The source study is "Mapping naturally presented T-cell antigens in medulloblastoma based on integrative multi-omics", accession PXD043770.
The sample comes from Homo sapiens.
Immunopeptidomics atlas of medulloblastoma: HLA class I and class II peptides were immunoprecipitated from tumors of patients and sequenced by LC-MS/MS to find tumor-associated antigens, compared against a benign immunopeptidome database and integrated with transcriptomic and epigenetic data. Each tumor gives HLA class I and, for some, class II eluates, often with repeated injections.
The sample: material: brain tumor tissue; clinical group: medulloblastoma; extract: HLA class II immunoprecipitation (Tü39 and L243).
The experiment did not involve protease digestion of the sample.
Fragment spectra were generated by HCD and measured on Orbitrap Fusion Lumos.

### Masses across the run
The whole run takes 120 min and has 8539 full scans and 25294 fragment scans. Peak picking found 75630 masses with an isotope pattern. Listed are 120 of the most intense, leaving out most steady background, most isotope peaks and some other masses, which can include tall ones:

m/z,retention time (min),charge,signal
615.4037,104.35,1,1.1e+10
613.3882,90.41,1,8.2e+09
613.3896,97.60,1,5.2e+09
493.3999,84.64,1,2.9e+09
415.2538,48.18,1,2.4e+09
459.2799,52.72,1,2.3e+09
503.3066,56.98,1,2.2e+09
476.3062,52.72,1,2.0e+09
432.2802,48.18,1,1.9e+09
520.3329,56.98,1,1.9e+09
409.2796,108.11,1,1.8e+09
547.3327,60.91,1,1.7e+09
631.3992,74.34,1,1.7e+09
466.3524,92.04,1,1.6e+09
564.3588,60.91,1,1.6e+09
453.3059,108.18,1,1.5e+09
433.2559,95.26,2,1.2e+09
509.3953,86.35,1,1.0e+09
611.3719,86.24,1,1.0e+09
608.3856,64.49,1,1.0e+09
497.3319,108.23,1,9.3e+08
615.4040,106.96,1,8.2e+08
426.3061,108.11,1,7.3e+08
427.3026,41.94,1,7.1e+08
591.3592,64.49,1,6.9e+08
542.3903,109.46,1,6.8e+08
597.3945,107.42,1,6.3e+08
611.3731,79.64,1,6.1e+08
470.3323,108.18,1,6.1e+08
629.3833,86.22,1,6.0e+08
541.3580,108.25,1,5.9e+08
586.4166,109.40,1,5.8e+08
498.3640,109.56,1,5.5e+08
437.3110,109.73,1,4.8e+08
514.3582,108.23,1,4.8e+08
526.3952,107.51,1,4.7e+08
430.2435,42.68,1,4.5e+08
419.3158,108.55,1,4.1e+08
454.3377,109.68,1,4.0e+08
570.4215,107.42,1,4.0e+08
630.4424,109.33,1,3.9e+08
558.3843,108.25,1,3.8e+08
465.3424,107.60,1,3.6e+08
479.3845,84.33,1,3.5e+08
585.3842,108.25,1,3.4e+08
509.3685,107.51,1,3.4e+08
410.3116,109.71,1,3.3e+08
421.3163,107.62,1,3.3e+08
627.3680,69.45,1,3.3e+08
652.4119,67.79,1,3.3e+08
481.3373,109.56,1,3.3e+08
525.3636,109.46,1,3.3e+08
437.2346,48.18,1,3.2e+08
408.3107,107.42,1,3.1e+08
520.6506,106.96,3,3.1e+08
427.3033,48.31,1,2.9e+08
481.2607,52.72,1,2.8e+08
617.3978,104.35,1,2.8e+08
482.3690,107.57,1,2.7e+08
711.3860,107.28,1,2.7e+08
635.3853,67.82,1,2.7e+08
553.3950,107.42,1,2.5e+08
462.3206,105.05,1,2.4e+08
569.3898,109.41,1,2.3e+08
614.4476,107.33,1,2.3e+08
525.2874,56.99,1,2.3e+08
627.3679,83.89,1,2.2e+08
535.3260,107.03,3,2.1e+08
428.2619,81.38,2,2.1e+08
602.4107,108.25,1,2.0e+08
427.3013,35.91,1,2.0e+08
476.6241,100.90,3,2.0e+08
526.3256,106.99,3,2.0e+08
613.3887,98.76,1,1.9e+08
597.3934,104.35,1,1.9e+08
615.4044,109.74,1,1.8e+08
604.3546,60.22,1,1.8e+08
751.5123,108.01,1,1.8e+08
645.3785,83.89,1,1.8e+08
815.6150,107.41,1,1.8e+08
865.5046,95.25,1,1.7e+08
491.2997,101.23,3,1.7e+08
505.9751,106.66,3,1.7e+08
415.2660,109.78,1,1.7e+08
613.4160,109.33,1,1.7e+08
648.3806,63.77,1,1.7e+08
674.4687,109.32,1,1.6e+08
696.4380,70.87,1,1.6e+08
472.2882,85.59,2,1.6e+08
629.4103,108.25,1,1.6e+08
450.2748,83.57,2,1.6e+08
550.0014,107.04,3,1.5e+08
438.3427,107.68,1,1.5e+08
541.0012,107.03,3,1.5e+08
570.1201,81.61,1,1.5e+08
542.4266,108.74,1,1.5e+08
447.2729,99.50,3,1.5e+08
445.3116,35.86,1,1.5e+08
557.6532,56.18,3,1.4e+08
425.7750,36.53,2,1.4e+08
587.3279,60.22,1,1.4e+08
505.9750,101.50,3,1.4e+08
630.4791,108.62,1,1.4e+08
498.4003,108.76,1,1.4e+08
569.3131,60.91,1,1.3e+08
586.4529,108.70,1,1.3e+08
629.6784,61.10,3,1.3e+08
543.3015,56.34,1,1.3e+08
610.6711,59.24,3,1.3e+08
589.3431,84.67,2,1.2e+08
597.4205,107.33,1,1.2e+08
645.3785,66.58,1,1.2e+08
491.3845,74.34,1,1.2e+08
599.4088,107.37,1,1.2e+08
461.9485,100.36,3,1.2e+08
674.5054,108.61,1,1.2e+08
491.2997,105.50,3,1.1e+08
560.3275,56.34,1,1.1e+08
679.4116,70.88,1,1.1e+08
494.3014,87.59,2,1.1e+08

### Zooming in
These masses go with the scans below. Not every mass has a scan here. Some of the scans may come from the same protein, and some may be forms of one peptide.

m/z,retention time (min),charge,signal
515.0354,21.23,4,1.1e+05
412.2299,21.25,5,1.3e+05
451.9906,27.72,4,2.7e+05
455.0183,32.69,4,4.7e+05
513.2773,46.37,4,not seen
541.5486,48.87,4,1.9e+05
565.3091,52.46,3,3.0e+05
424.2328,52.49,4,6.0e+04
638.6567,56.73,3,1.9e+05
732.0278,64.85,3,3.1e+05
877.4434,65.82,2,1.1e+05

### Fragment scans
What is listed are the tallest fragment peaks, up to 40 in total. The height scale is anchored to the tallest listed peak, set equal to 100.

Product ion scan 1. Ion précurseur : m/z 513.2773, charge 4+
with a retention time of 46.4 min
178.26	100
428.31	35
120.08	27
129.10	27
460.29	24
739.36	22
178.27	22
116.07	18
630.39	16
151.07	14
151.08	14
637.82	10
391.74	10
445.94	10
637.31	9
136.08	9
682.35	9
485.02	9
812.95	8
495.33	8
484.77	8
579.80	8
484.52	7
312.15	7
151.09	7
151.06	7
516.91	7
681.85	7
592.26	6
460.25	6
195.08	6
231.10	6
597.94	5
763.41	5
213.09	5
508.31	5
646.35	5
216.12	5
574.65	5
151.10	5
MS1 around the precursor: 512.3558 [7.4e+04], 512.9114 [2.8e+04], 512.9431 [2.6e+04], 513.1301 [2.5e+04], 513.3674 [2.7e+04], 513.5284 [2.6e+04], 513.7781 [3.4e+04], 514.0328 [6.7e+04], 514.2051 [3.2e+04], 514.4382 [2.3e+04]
Call: DPDHKYRFTLFGIANKK
Conf.: fairly high, 90%
Protein: Tenascin-X (TNXB, P22105)
Peak annotations:
178.26	100 [n/a]
428.31	35 [n/a]
120.08	27 [imm. F]
129.10	27 [y1-H2O]
460.29	24 [y4]
739.36	22 [b12^2+]
178.27	22 [n/a]
116.07	18 [n/a]
630.39	16 [y6]
151.07	14 [n/a]
151.08	14 [n/a]
637.82	10 [b10^2+ 13C]
391.74	10 [n/a]
445.94	10 [n/a]
637.31	9 [b10^2+]
136.08	9 [imm. Y]
682.35	9 [n/a]
485.02	9 [y16^4+ 13C2]
812.95	8 [n/a]
495.33	8 [n/a]
484.77	8 [y16^4+ 13C]
579.80	8 [n/a]
484.52	7 [y16^4+]
312.15	7 [n/a]
151.09	7 [n/a]
151.06	7 [n/a]
516.91	7 [n/a]
681.85	7 [n/a]
592.26	6 [n/a]
460.25	6 [n/a]
195.08	6 [b2-H2O]
231.10	6 [n/a]
597.94	5 [n/a]
763.41	5 [n/a]
213.09	5 [b2]
508.31	5 [n/a]
646.35	5 [n/a]
216.12	5 [n/a]
574.65	5 [n/a]
151.10	5 [n/a]

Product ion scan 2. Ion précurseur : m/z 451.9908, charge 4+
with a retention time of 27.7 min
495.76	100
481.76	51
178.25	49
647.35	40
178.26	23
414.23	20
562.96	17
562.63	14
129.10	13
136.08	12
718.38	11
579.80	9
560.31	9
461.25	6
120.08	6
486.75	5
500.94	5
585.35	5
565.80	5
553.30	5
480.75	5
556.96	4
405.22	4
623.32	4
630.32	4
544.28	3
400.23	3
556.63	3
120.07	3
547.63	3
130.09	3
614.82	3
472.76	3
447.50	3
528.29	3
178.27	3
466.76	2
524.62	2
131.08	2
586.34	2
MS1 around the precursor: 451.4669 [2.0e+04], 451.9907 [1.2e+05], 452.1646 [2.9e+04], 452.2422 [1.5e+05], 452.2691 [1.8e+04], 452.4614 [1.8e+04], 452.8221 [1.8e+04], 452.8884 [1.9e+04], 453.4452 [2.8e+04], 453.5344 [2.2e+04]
Call: AERGRAVSYPASVRANT
Conf.: high, 99%
Protein: Tenascin-X (TNXB, P22105)
Peak annotations:
495.76	100 [b9^2+]
481.76	51 [n/a]
178.25	49 [n/a]
647.35	40 [y6]
178.26	23 [n/a]
414.23	20 [b8^2+]
562.96	17 [b16^3+ 13C]
562.63	14 [b16^3+]
129.10	13 [n/a]
136.08	12 [imm. Y]
718.38	11 [y7]
579.80	9 [b11^2+]
560.31	9 [y5]
461.25	6 [y4]
120.08	6 [n/a]
486.75	5 [b9-H2O^2+]
500.94	5 [b14^3+]
585.35	5 [n/a]
565.80	5 [n/a]
553.30	5 [n/a]
480.75	5 [n/a]
556.96	4 [n/a]
405.22	4 [b8-H2O^2+]
623.32	4 [b12^2+]
630.32	4 [y6-NH3]
544.28	3 [b10^2+]
400.23	3 [n/a]
556.63	3 [n/a]
120.07	3 [y1]
547.63	3 [n/a]
130.09	3 [n/a]
614.82	3 [n/a]
472.76	3 [n/a]
447.50	3 [n/a]
528.29	3 [n/a]
178.27	3 [n/a]
466.76	2 [n/a]
524.62	2 [b15^3+]
131.08	2 [n/a]
586.34	2 [n/a]

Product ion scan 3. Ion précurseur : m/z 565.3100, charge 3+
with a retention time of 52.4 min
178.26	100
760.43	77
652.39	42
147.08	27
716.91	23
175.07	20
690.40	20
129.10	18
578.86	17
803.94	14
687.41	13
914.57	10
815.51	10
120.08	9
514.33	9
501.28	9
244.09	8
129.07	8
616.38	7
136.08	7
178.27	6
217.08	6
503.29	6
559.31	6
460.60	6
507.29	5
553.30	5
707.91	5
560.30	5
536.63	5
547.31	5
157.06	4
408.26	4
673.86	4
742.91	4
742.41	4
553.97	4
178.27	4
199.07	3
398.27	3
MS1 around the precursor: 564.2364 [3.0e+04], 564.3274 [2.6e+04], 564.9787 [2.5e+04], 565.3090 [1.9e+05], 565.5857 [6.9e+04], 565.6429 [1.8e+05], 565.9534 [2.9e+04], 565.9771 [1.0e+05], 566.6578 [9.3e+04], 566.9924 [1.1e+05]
Call: SSSEFEIVKAIKERA
Conf.: high, 99%
Protein: Alpha-centractin (ACTR1A, P61163)
Peak annotations:
178.26	100 [n/a]
760.43	77 [y13^2+]
652.39	42 [y11^2+]
147.08	27 [a2]
716.91	23 [y12^2+]
175.07	20 [b2]
690.40	20 [n/a]
129.10	18 [n/a]
578.86	17 [y10^2+]
803.94	14 [y14^2+]
687.41	13 [y6]
914.57	10 [y8]
815.51	10 [y7]
120.08	9 [imm. F]
514.33	9 [y9^2+]
501.28	9 [n/a]
244.09	8 [b3-H2O]
129.07	8 [n/a]
616.38	7 [y5]
136.08	7 [n/a]
178.27	6 [n/a]
217.08	6 [SE internal]
503.29	6 [y4]
559.31	6 [parent-H2O^3+]
460.60	6 [n/a]
507.29	5 [y13^3+]
553.30	5 [n/a]
707.91	5 [y12-H2O^2+]
560.30	5 [n/a]
536.63	5 [n/a]
547.31	5 [n/a]
157.06	4 [b2-H2O]
408.26	4 [y7^2+]
673.86	4 [n/a]
742.91	4 [n/a]
742.41	4 [n/a]
553.97	4 [n/a]
178.27	4 [n/a]
199.07	3 [SE-H2O internal]
398.27	3 [n/a]

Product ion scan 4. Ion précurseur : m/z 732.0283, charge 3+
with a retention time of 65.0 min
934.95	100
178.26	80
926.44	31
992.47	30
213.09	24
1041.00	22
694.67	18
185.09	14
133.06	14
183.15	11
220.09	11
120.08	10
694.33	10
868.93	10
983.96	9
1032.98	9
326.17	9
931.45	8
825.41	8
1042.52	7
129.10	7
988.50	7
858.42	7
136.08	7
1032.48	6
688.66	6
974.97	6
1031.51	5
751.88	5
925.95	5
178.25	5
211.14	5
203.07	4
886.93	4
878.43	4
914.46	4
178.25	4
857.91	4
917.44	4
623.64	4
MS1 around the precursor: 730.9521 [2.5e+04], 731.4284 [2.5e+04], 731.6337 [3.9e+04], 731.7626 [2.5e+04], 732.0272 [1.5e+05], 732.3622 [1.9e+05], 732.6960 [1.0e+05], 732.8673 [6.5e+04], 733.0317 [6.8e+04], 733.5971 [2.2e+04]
Call: LPDPSGQWRDTRVYGVFSN
Conf.: fairly high, 90%
Protein: Semaphorin-7A (SEMA7A, O75326)
Peak annotations:
934.95	100 [y16^2+]
178.26	80 [n/a]
926.44	31 [y16-NH3^2+]
992.47	30 [y17^2+]
213.09	24 [PD internal]
1041.00	22 [y18^2+]
694.67	18 [y18^3+ 13C]
185.09	14 [PS internal]
133.06	14 [y1]
183.15	11 [a2]
220.09	11 [y2]
120.08	10 [imm. F]
694.33	10 [y18^3+]
868.93	10 [n/a]
983.96	9 [y17-NH3^2+]
1032.98	9 [y18-NH3^2+ 13C]
326.17	9 [b3]
931.45	8 [n/a]
825.41	8 [n/a]
1042.52	7 [y9]
129.10	7 [n/a]
988.50	7 [n/a]
858.42	7 [n/a]
136.08	7 [imm. Y]
1032.48	6 [y18-NH3^2+]
688.66	6 [n/a]
974.97	6 [n/a]
1031.51	5 [b18^2+]
751.88	5 [n/a]
925.95	5 [y16-H2O^2+]
178.25	5 [n/a]
211.14	5 [b2]
203.07	4 [y2-NH3]
886.93	4 [n/a]
878.43	4 [n/a]
914.46	4 [b16^2+]
178.25	4 [n/a]
857.91	4 [n/a]
917.44	4 [n/a]
623.64	4 [y16^3+]

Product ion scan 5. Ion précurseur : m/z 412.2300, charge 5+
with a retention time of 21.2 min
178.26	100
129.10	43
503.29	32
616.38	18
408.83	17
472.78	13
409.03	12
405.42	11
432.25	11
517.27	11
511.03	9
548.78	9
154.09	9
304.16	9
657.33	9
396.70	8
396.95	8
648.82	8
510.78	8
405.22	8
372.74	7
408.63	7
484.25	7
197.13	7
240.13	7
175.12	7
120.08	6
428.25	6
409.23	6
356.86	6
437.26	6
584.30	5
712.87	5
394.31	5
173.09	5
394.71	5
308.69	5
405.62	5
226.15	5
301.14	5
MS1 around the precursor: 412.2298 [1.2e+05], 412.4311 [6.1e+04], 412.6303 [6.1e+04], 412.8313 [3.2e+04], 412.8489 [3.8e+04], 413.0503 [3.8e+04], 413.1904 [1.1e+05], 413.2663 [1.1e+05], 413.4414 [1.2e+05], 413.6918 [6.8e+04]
Call: QERKRAQSEAEKLAKER
Conf.: high, 99%
Protein: Moesin (MSN, P26038)
Peak annotations:
178.26	100 [n/a]
129.10	43 [n/a]
503.29	32 [y4]
616.38	18 [y5]
408.83	17 [parent-NH3^5+]
472.78	13 [y8^2+]
409.03	12 [parent-NH3^5+ 13C]
405.42	11 [n/a]
432.25	11 [y3]
517.27	11 [n/a]
511.03	9 [n/a]
548.78	9 [b9-NH3^2+]
154.09	9 [n/a]
304.16	9 [y2]
657.33	9 [b11^2+]
396.70	8 [n/a]
396.95	8 [n/a]
648.82	8 [b11-NH3^2+]
510.78	8 [n/a]
405.22	8 [n/a]
372.74	7 [y6^2+]
408.63	7 [parent-H2O^5+]
484.25	7 [b8-NH3^2+]
197.13	7 [n/a]
240.13	7 [n/a]
175.12	7 [y1]
120.08	6 [n/a]
428.25	6 [y7-H2O^2+]
409.23	6 [parent-NH3^5+ 13C2]
356.86	6 [n/a]
437.26	6 [y7^2+]
584.30	5 [b10-NH3^2+]
712.87	5 [b12-NH3^2+]
394.31	5 [n/a]
173.09	5 [n/a]
394.71	5 [n/a]
308.69	5 [y5^2+]
405.62	5 [n/a]
226.15	5 [n/a]
301.14	5 [n/a]

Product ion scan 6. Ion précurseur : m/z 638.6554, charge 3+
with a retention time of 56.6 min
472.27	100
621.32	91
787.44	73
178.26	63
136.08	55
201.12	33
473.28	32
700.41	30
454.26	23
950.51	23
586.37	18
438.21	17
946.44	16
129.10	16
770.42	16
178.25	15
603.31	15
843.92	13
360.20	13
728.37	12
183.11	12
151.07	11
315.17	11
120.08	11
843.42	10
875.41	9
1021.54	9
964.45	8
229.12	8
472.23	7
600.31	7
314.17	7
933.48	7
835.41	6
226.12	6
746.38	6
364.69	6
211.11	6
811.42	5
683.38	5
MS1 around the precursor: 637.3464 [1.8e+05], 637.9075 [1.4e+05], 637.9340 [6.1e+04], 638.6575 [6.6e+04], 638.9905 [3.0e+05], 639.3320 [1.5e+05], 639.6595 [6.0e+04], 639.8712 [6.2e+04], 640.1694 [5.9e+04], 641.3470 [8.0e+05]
Call: EVNKFQM[+15.9949]AYSNLLRAN
Conf.: high, 99%
Protein: Signal recognition particle 14 kDa protein (SRP14, P37108)
Peak annotations:
472.27	100 [n/a]
621.32	91 [n/a]
787.44	73 [y7]
178.26	63 [n/a]
136.08	55 [imm. Y]
201.12	33 [a2]
473.28	32 [y4]
700.41	30 [y6]
454.26	23 [n/a]
950.51	23 [y8]
586.37	18 [y5]
438.21	17 [b7-H2O^2+]
946.44	16 [b8-H2O]
129.10	16 [n/a]
770.42	16 [y7-NH3]
178.25	15 [n/a]
603.31	15 [n/a]
843.92	13 [y14^2+ 13C]
360.20	13 [y3]
728.37	12 [b6-H2O]
183.11	12 [n/a]
151.07	11 [n/a]
315.17	11 [n/a]
120.08	11 [imm. F]
843.42	10 [y14^2+]
875.41	9 [b7-H2O]
1021.54	9 [y9]
964.45	8 [b8]
229.12	8 [b2]
472.23	7 [n/a]
600.31	7 [b5-H2O]
314.17	7 [n/a]
933.48	7 [y8-NH3]
835.41	6 [n/a]
226.12	6 [n/a]
746.38	6 [b6]
364.69	6 [b6-H2O^2+]
211.11	6 [b2-H2O]
811.42	5 [n/a]
683.38	5 [y6-NH3]

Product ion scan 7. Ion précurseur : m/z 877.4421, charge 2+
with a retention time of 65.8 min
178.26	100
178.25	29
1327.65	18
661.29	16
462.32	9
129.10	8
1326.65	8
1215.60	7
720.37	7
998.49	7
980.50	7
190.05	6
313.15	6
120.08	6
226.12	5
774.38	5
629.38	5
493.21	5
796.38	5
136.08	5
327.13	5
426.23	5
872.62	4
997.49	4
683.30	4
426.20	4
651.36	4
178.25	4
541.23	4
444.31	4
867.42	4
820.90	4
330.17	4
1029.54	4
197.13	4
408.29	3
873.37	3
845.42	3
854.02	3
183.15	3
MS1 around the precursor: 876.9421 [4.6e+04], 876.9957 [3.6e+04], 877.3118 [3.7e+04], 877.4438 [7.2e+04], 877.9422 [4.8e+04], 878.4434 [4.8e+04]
Call: IPDNVDAALALPAHSYS
Conf.: high, 99%
Protein: Vitronectin (VTN, P04004)
Peak annotations:
178.26	100 [n/a]
178.25	29 [n/a]
1327.65	18 [n/a]
661.29	16 [y6]
462.32	9 [n/a]
129.10	8 [n/a]
1326.65	8 [n/a]
1215.60	7 [y12]
720.37	7 [n/a]
998.49	7 [n/a]
980.50	7 [b10]
190.05	6 [n/a]
313.15	6 [n/a]
120.08	6 [n/a]
226.12	5 [n/a]
774.38	5 [y7]
629.38	5 [n/a]
493.21	5 [y4]
796.38	5 [b8]
136.08	5 [imm. Y]
327.13	5 [n/a]
426.23	5 [n/a]
872.62	4 [n/a]
997.49	4 [n/a]
683.30	4 [n/a]
426.20	4 [n/a]
651.36	4 [n/a]
178.25	4 [n/a]
541.23	4 [n/a]
444.31	4 [n/a]
867.42	4 [n/a]
820.90	4 [y16^2+]
330.17	4 [n/a]
1029.54	4 [y10]
197.13	4 [n/a]
408.29	3 [n/a]
873.37	3 [n/a]
845.42	3 [y8]
854.02	3 [n/a]
183.15	3 [a2]
Another precursor seems to contribute: SPQLPQAFYPVGHPVD [z=2] - b3 313.15, y3 330.17, b4 426.23, y7 720.37, y12 1326.65

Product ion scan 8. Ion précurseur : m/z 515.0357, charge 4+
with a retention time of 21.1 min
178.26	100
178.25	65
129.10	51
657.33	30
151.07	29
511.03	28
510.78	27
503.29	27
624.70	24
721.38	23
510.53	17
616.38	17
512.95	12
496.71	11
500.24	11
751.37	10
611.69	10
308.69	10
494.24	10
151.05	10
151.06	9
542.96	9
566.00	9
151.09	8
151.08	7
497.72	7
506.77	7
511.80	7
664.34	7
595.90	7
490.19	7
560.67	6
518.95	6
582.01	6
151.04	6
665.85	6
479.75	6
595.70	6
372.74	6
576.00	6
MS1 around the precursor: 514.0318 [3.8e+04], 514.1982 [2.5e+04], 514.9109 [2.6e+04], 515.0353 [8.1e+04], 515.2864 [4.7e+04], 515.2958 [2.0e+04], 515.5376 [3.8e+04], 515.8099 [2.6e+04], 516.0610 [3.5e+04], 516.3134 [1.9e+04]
Same neutral mass as scan 5, at another charge and at about the same time. Shared peaks include scan 5's b11^2+, y4, y5, y5^2+ and y6^2+.
Call: QERKRAQSEAEKLAKER
Conf.: low, 60%
Protein: Moesin (MSN, P26038), if the peptide is right
Peak annotations:
178.26	100 [n/a]
178.25	65 [n/a]
129.10	51 [n/a]
657.33	30 [b11^2+]
151.07	29 [n/a]
511.03	28 [parent-NH3^4+ 13C]
510.78	27 [parent-NH3^4+]
503.29	27 [y4]
624.70	24 [n/a]
721.38	23 [b12^2+]
510.53	17 [parent-H2O^4+]
616.38	17 [y5]
512.95	12 [n/a]
496.71	11 [n/a]
500.24	11 [n/a]
751.37	10 [n/a]
611.69	10 [n/a]
308.69	10 [y5^2+]
494.24	10 [n/a]
151.05	10 [n/a]
151.06	9 [n/a]
542.96	9 [n/a]
566.00	9 [n/a]
151.09	8 [n/a]
151.08	7 [n/a]
497.72	7 [n/a]
506.77	7 [n/a]
511.80	7 [n/a]
664.34	7 [n/a]
595.90	7 [n/a]
490.19	7 [n/a]
560.67	6 [n/a]
518.95	6 [b13^3+]
582.01	6 [n/a]
151.04	6 [n/a]
665.85	6 [n/a]
479.75	6 [n/a]
595.70	6 [n/a]
372.74	6 [y6^2+]
576.00	6 [n/a]

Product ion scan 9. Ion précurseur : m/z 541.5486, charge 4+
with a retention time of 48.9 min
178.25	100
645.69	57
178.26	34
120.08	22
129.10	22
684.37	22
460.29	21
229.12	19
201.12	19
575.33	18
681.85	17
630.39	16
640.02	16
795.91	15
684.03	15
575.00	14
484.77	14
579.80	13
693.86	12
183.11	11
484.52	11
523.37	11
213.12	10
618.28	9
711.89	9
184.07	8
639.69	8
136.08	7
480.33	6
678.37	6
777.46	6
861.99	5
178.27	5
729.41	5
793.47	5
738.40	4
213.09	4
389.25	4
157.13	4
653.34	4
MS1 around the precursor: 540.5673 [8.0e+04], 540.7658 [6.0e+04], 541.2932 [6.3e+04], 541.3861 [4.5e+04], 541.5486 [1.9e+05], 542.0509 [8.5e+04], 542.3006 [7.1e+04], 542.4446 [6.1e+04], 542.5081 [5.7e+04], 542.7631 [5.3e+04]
Relative to scan 1, the neutral mass is about 113.09 Da heavier. Shared peaks include that scan's y4, y6 and y16^4+. Moved by the same mass, divided by the ion's charge: scan 1's b10^2+ to 693.86 (b11^2+ here), b12^2+ to 795.91 (b13^2+ here).
Call: LDPDHKYRFTLFGIANKK
Conf.: high, 99%
Protein: Tenascin-X (TNXB, P22105)
Peak annotations:
178.25	100 [n/a]
645.69	57 [y16^3+]
178.26	34 [n/a]
120.08	22 [imm. F]
129.10	22 [y1-H2O]
684.37	22 [y17^3+ 13C]
460.29	21 [y4]
229.12	19 [b2]
201.12	19 [a2]
575.33	18 [y14^3+ 13C]
681.85	17 [n/a]
630.39	16 [y6]
640.02	16 [n/a]
795.91	15 [b13^2+]
684.03	15 [y17^3+]
575.00	14 [y14^3+]
484.77	14 [y16^4+ 13C]
579.80	13 [n/a]
693.86	12 [b11^2+]
183.11	11 [n/a]
484.52	11 [y16^4+]
523.37	11 [n/a]
213.12	10 [n/a]
618.28	9 [n/a]
711.89	9 [n/a]
184.07	8 [n/a]
639.69	8 [n/a]
136.08	7 [imm. Y]
480.33	6 [n/a]
678.37	6 [n/a]
777.46	6 [y7]
861.99	5 [y14^2+]
178.27	5 [n/a]
729.41	5 [y12^2+]
793.47	5 [y13^2+]
738.40	4 [n/a]
213.09	4 [n/a]
389.25	4 [y3]
157.13	4 [n/a]
653.34	4 [n/a]

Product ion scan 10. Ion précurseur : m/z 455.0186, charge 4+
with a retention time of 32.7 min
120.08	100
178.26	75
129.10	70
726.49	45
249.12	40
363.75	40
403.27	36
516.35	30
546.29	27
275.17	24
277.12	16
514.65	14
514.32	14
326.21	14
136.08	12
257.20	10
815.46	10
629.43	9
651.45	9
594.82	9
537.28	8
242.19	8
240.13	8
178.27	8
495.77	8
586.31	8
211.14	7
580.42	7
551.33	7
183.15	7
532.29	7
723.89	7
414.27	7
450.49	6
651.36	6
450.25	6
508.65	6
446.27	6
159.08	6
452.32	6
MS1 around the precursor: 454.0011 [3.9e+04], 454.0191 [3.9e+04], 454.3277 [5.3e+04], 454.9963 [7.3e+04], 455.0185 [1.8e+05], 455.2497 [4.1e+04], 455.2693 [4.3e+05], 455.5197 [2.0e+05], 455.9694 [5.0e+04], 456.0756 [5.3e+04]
Call: FEKSKEQLTPLIKKAG
Conf.: fairly high, 90%
Protein: Apolipoprotein A-II (APOA2, P02652)
Peak annotations:
120.08	100 [imm. F]
178.26	75 [n/a]
129.10	70 [n/a]
726.49	45 [y7]
249.12	40 [a2]
363.75	40 [y7^2+]
403.27	36 [y4]
516.35	30 [y5]
546.29	27 [b9^2+]
275.17	24 [y3]
277.12	16 [b2]
514.65	14 [y14^3+ 13C]
514.32	14 [y14^3+]
326.21	14 [n/a]
136.08	12 [n/a]
257.20	10 [KK internal]
815.46	10 [n/a]
629.43	9 [y6]
651.45	9 [PLIKKA internal]
594.82	9 [b10^2+]
537.28	8 [b9-H2O^2+]
242.19	8 [IK internal]
240.13	8 [n/a]
178.27	8 [n/a]
495.77	8 [b8^2+]
586.31	8 [n/a]
211.14	7 [PL internal]
580.42	7 [PLIKK internal]
551.33	7 [n/a]
183.15	7 [PL-CO internal]
532.29	7 [n/a]
723.89	7 [n/a]
414.27	7 [y8^2+]
450.49	6 [n/a]
651.36	6 [b11^2+]
450.25	6 [n/a]
508.65	6 [n/a]
446.27	6 [n/a]
159.08	6 [n/a]
452.32	6 [PLIK internal]

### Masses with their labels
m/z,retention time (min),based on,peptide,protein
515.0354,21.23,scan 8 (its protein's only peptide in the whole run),QERKRAQSEAEKLAKER (uncertain),"MSN, if the peptide is right (rests on one peptide)"
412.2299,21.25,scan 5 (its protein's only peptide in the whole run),QERKRAQSEAEKLAKER,MSN (rests on one peptide)
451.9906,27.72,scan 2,AERGRAVSYPASVRANT,TNXB
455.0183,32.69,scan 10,FEKSKEQLTPLIKKAG,APOA2
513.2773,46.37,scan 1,DPDHKYRFTLFGIANKK,TNXB
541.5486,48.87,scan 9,LDPDHKYRFTLFGIANKK,TNXB
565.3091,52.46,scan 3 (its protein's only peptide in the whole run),SSSEFEIVKAIKERA,ACTR1A (rests on one peptide)
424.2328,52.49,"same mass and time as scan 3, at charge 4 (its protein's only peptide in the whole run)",SSSEFEIVKAIKERA,ACTR1A (rests on one peptide)
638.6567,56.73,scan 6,EVNKFQM[+15.9949]AYSNLLRAN,SRP14
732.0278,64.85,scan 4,LPDPSGQWRDTRVYGVFSN,SEMA7A
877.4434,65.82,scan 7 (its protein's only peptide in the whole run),IPDNVDAALALPAHSYS,VTN (rests on one peptide)

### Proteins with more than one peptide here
- Scans 1, 2 and 9: 3 peptides of Tenascin-X (TNXB, P22105). These scans cover residues 910-926 and 1217-1234 of its 4244 residues.